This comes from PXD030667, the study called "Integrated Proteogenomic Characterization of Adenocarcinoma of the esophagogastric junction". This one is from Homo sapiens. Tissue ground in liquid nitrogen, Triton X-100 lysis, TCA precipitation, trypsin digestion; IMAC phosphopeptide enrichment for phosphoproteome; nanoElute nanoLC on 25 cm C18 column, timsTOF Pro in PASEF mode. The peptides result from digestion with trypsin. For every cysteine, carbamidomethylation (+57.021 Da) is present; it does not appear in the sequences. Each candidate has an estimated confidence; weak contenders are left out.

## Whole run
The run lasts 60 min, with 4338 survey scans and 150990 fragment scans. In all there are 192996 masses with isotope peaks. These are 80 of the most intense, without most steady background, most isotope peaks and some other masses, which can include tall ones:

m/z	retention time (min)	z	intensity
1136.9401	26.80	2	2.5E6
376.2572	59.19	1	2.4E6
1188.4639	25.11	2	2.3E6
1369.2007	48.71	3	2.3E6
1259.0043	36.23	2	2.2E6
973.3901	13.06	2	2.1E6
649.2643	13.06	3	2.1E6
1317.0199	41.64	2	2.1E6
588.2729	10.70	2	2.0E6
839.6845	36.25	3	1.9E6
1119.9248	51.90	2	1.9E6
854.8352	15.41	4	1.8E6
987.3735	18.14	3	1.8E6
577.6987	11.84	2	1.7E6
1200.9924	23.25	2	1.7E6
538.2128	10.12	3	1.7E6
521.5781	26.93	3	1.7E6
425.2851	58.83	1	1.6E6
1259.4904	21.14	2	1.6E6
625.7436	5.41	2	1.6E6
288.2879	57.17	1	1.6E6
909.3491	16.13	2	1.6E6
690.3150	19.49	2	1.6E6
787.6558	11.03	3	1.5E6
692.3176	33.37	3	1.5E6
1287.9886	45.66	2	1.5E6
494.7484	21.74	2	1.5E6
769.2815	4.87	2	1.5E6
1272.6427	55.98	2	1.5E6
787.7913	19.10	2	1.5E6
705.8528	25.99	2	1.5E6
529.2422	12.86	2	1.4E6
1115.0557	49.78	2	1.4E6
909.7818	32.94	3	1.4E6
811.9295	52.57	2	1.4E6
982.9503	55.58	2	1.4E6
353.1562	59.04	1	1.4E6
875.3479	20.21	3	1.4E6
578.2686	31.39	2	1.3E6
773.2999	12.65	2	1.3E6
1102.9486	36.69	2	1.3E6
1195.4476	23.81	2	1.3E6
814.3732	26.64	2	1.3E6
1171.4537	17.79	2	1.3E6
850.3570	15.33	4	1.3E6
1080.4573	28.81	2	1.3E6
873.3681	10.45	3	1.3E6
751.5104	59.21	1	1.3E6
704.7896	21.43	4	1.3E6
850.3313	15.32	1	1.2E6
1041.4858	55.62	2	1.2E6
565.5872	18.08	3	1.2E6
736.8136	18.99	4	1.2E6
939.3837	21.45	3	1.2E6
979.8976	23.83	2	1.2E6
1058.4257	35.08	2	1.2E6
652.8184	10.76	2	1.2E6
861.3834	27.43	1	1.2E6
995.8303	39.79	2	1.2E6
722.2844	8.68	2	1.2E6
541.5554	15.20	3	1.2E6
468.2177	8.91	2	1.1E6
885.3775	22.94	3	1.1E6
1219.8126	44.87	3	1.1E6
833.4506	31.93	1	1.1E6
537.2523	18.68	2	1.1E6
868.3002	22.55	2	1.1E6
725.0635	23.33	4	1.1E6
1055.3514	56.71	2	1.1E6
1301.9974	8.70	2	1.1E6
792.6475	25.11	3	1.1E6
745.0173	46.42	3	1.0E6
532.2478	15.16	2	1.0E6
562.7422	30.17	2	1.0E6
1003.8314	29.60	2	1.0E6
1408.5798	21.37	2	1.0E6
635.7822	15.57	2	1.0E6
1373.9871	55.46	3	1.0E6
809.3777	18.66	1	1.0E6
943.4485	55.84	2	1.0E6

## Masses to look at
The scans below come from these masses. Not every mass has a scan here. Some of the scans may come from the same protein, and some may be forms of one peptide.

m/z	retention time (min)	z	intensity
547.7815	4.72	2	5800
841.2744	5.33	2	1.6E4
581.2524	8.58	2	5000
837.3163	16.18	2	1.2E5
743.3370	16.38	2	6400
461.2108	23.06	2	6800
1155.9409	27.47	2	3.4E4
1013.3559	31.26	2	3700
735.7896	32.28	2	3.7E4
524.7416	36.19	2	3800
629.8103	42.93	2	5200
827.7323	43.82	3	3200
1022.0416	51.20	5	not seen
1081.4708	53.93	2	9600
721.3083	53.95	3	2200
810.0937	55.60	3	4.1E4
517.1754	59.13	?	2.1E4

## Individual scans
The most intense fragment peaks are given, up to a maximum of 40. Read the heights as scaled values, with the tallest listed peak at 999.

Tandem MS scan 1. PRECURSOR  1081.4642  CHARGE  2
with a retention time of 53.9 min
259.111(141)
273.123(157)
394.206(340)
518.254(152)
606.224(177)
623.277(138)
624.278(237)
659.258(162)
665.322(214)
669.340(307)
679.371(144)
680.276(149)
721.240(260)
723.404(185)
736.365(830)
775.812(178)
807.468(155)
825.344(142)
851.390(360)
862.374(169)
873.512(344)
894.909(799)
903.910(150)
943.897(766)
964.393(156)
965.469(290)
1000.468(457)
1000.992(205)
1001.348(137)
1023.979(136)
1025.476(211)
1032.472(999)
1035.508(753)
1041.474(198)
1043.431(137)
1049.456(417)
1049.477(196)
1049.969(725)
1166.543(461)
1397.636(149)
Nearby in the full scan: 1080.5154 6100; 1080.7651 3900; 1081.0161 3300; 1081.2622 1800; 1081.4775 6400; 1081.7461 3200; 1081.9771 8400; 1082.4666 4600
Ions assigned: 259.111 b2-NH3 | 273.123 y2-NH3 | 518.254 y4 | 606.224 internal PAGS[Phospho]VN | 665.322 y5 | 669.340 b7-H3PO4 | 736.365 y6 | 851.390 y7 | 894.909 y17-H3PO4++ | 943.897 y17++ | 1032.472 precursor-H3PO4++ | 1035.508 y9 | 1166.543 y10
Call: M[Oxidation]KPAGS[Phospho]VNDMALDAFDLDR
Conf.: 0.90
From: Ena/VASP-like protein (EVL, Q9UI08)

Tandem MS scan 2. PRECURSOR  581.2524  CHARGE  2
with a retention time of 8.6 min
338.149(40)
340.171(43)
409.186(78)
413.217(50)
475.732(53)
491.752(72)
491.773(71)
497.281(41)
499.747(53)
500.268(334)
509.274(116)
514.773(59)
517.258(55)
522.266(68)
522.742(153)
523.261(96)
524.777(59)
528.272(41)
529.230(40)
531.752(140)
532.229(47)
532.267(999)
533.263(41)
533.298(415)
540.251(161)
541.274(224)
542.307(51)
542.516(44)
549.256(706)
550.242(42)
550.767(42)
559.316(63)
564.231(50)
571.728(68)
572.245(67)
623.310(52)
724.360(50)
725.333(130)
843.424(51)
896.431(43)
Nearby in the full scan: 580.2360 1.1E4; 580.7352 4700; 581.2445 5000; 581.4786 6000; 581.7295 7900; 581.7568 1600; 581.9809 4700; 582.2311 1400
Ions assigned: 340.171 b3-H3PO4 | 409.186 y3 | 522.266 y4 | 532.267 precursor-H3PO4++ | 549.256 precursor-CH4SO++ | 559.316 y5-CH4SO | 572.245 precursor-H2O++ | 623.310 y5 | 724.360 y6
Call: RNS[Phospho]TTIM[Oxidation]SR
Conf.: 0.95
From: PABIR family member 2 (PABIR2, Q7Z309)

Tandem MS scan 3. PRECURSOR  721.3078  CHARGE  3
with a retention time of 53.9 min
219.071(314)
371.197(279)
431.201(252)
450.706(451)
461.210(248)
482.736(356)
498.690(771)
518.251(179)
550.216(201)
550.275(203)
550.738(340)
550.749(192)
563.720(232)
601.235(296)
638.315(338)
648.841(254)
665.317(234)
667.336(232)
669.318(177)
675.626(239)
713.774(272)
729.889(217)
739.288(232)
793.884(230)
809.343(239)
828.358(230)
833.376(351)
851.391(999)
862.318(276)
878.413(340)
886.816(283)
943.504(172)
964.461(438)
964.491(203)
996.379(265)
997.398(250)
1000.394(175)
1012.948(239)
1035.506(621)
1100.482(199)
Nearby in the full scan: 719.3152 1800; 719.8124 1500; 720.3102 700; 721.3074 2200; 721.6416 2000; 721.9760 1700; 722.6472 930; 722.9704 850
The same neutral mass as scan 1, at another charge and at about the same time. Recurring here: scan 1's y4, y5, y7 and y9.
Ions assigned: 482.736 y8++ | 498.690 b9++ | 518.251 y4 | 550.749 b11-H3PO4++ | 665.317 y5 | 713.774 b13++ | 833.376 y7-H2O | 851.391 y7 | 964.461 y8 | 996.379 b9 | 1035.506 y9 | 1100.482 b11-H3PO4
Call: M[Oxidation]KPAGS[Phospho]VNDMALDAFDLDR
Conf.: 0.85
From: Ena/VASP-like protein (EVL, Q9UI08)

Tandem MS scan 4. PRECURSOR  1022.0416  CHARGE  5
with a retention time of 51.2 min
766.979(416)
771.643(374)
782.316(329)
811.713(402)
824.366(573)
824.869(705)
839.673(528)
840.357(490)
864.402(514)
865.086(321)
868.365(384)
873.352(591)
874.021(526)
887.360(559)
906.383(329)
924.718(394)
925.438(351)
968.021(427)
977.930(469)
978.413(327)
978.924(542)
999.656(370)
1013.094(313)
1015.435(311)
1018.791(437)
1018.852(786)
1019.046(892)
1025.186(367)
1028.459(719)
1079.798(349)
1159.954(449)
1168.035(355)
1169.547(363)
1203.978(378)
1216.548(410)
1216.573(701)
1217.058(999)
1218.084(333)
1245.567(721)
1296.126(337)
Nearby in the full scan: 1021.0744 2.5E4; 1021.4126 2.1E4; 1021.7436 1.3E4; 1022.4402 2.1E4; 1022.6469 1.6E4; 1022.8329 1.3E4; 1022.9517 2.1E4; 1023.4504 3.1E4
Ions assigned: no ion series assigned
Call: unknown

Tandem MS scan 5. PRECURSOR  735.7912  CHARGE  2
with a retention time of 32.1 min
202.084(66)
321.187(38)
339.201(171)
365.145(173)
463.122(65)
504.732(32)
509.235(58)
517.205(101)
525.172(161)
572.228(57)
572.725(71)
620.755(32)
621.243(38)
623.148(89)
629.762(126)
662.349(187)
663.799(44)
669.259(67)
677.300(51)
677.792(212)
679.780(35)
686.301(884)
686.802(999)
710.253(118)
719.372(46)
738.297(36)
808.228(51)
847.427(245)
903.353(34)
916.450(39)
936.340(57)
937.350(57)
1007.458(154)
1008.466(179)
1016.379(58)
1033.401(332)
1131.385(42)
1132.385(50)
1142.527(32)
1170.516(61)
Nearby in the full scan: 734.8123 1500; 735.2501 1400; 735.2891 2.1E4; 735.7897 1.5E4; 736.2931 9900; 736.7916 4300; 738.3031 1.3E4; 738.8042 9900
Ions assigned: no ion series assigned
Call: none found

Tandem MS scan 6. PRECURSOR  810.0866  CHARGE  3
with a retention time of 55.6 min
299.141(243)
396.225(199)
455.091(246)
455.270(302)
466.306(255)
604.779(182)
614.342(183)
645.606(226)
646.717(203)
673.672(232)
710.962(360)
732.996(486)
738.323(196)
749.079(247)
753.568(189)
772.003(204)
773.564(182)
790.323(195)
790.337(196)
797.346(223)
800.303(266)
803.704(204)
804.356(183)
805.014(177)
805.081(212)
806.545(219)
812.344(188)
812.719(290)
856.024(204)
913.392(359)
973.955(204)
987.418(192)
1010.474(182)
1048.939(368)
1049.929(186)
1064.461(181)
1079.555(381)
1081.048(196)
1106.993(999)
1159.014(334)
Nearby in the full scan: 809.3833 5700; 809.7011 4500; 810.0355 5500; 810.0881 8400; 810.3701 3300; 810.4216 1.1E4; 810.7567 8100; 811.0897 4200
Ions assigned: no ion series assigned
Call: unidentified

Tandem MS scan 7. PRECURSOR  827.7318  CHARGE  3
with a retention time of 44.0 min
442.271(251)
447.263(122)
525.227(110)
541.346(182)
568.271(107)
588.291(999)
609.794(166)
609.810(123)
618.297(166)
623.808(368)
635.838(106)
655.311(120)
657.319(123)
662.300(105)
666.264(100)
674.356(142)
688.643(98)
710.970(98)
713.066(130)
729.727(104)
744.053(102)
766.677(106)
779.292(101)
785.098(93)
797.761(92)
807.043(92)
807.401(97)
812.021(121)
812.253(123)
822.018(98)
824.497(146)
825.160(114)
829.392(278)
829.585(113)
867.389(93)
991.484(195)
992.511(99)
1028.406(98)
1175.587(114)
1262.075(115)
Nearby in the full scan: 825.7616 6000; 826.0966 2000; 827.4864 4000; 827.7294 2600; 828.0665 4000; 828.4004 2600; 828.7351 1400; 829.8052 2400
Ions assigned: 442.271 y4 | 447.263 y9-H3PO4++ | 541.346 y5 | 588.291 y11++ | 623.808 y12++ | 824.497 y8 | 991.484 y9 | 1175.587 y11
Call: LSEGEGNGPPPTVAPSS[Phospho]PSVVPVAR
Conf.: 0.85
From: TBC1 domain family member 2B (TBC1D2B, Q9UPU7)

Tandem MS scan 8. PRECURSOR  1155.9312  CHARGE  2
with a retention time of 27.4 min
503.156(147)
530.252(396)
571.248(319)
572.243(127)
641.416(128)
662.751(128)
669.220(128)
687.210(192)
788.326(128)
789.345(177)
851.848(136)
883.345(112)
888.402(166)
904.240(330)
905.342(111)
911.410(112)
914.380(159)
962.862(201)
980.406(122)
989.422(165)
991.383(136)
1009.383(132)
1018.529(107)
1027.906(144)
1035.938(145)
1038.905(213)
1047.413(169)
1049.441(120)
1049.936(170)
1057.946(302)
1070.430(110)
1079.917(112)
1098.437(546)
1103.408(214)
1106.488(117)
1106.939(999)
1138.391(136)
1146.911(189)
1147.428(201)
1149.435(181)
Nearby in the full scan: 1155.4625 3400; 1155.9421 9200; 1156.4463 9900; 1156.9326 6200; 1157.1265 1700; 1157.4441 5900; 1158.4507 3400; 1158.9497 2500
Ions assigned: 571.248 b5-H3PO4 | 669.220 b5 | 904.240 y7 | 905.342 y8-H3PO4 | 911.410 b8-H3PO4 | 991.383 b8-H2O | 1009.383 b8 | 1038.905 b17++ | 1047.413 b18-H3PO4++ | 1106.939 precursor-H3PO4++ | 1146.911 precursor-H2O++ | 1147.428 precursor-NH3++
Call: ERDTS[Phospho]PDKGELVS[Phospho]DEEEDT
Conf.: 0.85
From: TBC1 domain family member 2B (TBC1D2B, Q9UPU7)

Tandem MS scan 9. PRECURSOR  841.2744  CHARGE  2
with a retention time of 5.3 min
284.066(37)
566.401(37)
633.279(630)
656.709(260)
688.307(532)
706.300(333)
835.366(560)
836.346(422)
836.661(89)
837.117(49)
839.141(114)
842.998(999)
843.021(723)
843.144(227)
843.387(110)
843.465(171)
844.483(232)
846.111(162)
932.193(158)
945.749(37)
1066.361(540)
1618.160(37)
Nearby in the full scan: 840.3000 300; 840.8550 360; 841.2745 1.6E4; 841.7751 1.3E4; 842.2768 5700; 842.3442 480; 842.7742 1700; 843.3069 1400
Ions assigned: no ion series assigned
Call: unknown

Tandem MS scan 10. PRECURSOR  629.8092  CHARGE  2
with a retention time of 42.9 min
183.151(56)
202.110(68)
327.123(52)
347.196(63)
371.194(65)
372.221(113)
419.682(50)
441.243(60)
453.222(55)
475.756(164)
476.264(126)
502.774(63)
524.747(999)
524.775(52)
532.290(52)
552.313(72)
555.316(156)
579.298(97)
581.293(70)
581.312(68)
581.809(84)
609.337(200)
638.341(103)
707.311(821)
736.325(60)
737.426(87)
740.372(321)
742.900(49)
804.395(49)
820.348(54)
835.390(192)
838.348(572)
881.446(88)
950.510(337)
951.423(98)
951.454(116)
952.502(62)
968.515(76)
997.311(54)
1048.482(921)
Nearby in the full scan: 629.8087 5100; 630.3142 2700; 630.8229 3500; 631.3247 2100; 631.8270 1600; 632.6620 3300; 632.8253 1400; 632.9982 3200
Ions assigned: 183.151 a2 | 372.221 y3 | 419.682 y7++ | 441.243 y4-H3PO4 | 475.756 y9-H3PO4++ | 524.747 y9++ | 532.290 y10-H3PO4++ | 552.313 b5 | 581.293 y10++ | 609.337 y6-H3PO4 | 707.311 y6 | 740.372 y7-H3PO4 | 820.348 y7-H2O | 838.348 y7 | 950.510 y9-H3PO4 | 951.423 y8 | 1048.482 y9
Call: PIPIMPAS[Phospho]PQK
Conf.: 0.99
From: Dynamin-1-like protein (DNM1L, O00429)

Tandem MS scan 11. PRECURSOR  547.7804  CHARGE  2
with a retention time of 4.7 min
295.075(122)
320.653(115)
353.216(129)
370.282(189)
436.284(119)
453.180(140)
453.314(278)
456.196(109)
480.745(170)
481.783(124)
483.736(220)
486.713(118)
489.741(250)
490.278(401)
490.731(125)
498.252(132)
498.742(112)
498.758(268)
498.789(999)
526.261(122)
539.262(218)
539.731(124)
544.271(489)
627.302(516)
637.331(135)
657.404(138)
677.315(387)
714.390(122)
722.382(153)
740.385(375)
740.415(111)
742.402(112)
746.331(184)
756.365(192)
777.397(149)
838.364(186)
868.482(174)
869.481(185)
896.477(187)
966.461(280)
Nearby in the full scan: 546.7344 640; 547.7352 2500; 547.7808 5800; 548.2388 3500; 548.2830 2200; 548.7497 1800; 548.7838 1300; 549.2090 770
Ions assigned: 370.282 b3 | 453.314 b4-H3PO4 | 483.736 y8++ | 498.789 precursor-H3PO4++ | 526.261 y5-H2O | 539.262 precursor-NH3++ | 544.271 y5 | 627.302 y6-H3PO4 | 740.385 y7-H3PO4 | 777.397 b6 | 838.364 y7 | 868.482 y8-H3PO4 | 869.481 y8-H3PO4 iso1 | 966.461 y8
Call: KKLT[Phospho]PEGNK
Conf.: 0.99
From: TBC1 domain family member 2B (TBC1D2B, Q9UPU7)

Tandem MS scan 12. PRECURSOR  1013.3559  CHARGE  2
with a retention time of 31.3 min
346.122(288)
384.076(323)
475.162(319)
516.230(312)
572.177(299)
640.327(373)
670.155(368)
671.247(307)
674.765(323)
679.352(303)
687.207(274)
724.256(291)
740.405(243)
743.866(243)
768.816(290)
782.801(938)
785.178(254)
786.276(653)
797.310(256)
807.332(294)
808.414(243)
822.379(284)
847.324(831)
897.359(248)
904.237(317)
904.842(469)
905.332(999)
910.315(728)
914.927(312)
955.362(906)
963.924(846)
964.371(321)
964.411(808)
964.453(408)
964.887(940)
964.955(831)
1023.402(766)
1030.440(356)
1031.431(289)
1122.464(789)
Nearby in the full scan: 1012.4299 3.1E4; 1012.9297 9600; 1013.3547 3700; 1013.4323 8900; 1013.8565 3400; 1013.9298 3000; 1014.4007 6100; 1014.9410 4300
Ions assigned: 346.122 y3-H2O | 384.076 b3 | 475.162 y4-H2O | 640.327 internal PDKGEL | 724.256 b6 | 782.801 b14-H3PO4++ | 847.324 b15-H3PO4++ | 904.237 y7 | 904.842 b16-H3PO4++ | 905.332 y15++ | 910.315 b8 | 964.371 precursor-H3PO4++ | 1023.402 b9 | 1122.464 b10
Call: DTS[Phospho]PDKGELVS[Phospho]DEEEDT
Conf.: 0.85
Could also be: DT[Phospho]SPDKGELVS[Phospho]DEEEDT 0.10
From: TBC1 domain family member 2B (TBC1D2B, Q9UPU7)

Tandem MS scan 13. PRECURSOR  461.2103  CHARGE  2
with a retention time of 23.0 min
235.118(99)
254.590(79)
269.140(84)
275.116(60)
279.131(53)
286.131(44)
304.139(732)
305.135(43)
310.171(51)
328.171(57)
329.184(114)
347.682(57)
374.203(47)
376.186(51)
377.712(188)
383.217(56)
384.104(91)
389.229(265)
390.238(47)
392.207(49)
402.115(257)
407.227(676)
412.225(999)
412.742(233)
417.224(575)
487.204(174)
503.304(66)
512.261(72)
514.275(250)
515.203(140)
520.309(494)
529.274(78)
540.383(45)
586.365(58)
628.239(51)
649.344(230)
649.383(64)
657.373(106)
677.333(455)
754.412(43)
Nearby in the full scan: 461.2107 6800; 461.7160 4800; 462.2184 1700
Ions assigned: 235.118 internal PH | 304.139 b3-H3PO4 | 310.171 y2 | 329.184 y5++ | 374.203 internal IPY | 377.712 y6++ | 384.104 b3-H2O | 402.115 b3 | 407.227 y3 | 412.225 precursor-H3PO4++ | 417.224 b4-H3PO4 | 487.204 a4 | 514.275 b5-H3PO4 | 515.203 b4 | 520.309 y4 | 657.373 y5 | 677.333 b6-H3PO4 | 754.412 y6
Call: S[Phospho]PHIPYK
Conf.: 0.99
From: Ubiquitin carboxyl-terminal hydrolase 22 (USP22, Q9UPT9)

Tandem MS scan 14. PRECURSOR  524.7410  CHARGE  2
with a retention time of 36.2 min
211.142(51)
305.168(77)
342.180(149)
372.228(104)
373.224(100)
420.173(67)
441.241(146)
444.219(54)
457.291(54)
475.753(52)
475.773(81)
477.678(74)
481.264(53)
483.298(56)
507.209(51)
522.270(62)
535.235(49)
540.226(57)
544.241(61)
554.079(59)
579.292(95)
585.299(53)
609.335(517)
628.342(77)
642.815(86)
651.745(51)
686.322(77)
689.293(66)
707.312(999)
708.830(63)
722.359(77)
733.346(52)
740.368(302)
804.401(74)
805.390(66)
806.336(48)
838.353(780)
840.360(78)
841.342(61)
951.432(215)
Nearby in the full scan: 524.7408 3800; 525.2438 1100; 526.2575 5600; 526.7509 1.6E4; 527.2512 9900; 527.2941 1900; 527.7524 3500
Relative to scan 10, this peptide measures about 210.14 Da lighter. Shared peaks include scan 10's y3, y6, y7 and y8. Shifted by that mass: that scan's b5 to 342.180 (b3 here).
Ions assigned: 211.142 b2 | 305.168 y6-H3PO4++ | 342.180 b3 | 372.228 y3 | 441.241 y4-H3PO4 | 475.753 precursor-H3PO4++ | 579.292 b6-H3PO4 | 609.335 y6-H3PO4 | 689.293 y6-H2O | 707.312 y6 | 740.368 y7-H3PO4 | 804.401 b8-H3PO4 | 838.353 y7 | 951.432 y8
Call: PIMPAS[Phospho]PQK
Conf.: 0.99
From: Dynamin-1-like protein (DNM1L, O00429)

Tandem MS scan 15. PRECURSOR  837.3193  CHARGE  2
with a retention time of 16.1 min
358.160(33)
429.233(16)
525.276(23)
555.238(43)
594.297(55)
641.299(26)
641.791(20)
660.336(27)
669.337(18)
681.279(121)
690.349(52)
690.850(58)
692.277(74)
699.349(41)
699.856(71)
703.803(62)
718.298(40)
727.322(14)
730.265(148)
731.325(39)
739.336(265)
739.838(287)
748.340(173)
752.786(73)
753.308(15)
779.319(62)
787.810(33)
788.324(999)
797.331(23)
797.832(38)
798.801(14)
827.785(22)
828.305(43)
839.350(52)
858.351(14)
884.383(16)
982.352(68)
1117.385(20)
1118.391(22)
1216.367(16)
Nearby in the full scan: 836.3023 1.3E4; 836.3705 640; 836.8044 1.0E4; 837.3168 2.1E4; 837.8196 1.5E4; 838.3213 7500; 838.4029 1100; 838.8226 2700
Ions assigned: 525.276 b5 | 555.238 y4 | 594.297 b6-H3PO4 | 681.279 y11-H3PO4++ | 692.277 b6 | 718.298 y5 | 730.265 y11++ | 788.324 precursor-H3PO4++ | 828.305 precursor-H2O++ | 858.351 b8-H3PO4 | 884.383 y7-H3PO4 | 982.352 y7
Call: VDGPRS[Phospho]PS[Phospho]YGRS[Phospho]R
Conf.: 0.55
Could also be: VDGPRS[Phospho]PS[Phospho]Y[Phospho]GRSR 0.10
From: Serine/arginine-rich splicing factor 1 (SRSF1, Q07955), if the peptide is right

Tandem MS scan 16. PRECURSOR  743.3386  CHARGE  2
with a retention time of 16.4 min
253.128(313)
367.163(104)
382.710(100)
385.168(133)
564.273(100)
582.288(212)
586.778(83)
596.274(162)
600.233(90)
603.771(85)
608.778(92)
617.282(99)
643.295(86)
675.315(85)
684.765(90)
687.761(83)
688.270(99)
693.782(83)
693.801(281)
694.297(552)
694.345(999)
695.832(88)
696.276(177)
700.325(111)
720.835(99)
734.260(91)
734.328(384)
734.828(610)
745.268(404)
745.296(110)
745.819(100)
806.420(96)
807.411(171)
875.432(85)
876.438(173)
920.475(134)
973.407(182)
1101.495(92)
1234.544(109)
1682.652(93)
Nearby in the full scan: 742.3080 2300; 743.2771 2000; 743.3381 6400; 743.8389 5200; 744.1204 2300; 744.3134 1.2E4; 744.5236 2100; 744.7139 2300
Ions assigned: 253.128 y2 | 367.163 b4-H2O | 385.168 b4 | 582.288 b6-H3PO4 | 586.778 y10++ | 596.274 y5 | 617.282 b11++ | 694.345 precursor-H3PO4++ | 734.328 precursor-H2O++ | 734.828 precursor-NH3++ | 806.420 y7 | 875.432 y8-H3PO4 | 920.475 b9-H3PO4 | 973.407 y8 | 1101.495 y9
Call: SPEAKS[Phospho]PLQSQPH
Conf.: 0.99
From: Ena/VASP-like protein (EVL, Q9UI08)

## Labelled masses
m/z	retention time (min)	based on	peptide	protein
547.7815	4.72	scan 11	KKLT[Phospho]PEGNK	TBC1D2B
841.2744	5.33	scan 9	unknown	-
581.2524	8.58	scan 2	RNS[Phospho]TTIM[Oxidation]SR	PABIR2
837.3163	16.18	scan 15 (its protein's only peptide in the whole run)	VDGPRS[Phospho]PS[Phospho]YGRS[Phospho]R (uncertain)	SRSF1, if the peptide is right (rests on one peptide)
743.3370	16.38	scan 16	SPEAKS[Phospho]PLQSQPH	EVL
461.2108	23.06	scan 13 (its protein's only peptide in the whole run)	S[Phospho]PHIPYK	USP22 (rests on one peptide)
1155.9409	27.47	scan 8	ERDTS[Phospho]PDKGELVS[Phospho]DEEEDT	TBC1D2B
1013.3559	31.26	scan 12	DTS[Phospho]PDKGELVS[Phospho]DEEEDT (site uncertain)	TBC1D2B
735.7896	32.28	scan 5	unknown	-
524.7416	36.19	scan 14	PIMPAS[Phospho]PQK	DNM1L
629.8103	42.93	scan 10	PIPIMPAS[Phospho]PQK	DNM1L
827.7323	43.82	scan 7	LSEGEGNGPPPTVAPSS[Phospho]PSVVPVAR	TBC1D2B
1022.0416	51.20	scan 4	unknown	-
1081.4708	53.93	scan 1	M[Oxidation]KPAGS[Phospho]VNDMALDAFDLDR	EVL
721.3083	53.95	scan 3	M[Oxidation]KPAGS[Phospho]VNDMALDAFDLDR	EVL
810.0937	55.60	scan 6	unknown	-
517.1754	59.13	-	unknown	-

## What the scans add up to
- Scans 1, 3 and 16: 2 peptides of Ena/VASP-like protein (EVL, Q9UI08). These scans cover residues 349-361 and 364-382 of its 416 residues.
- Scans 7, 8, 11 and 12: 4 peptides of TBC1 domain family member 2B (TBC1D2B, Q9UPU7). These scans cover residues 274-282, 457-481 and 945-963 of its 963 residues.
- Scans 10 and 14: 2 peptides of Dynamin-1-like protein (DNM1L, O00429). These scans cover residues 609-619 of its 736 residues.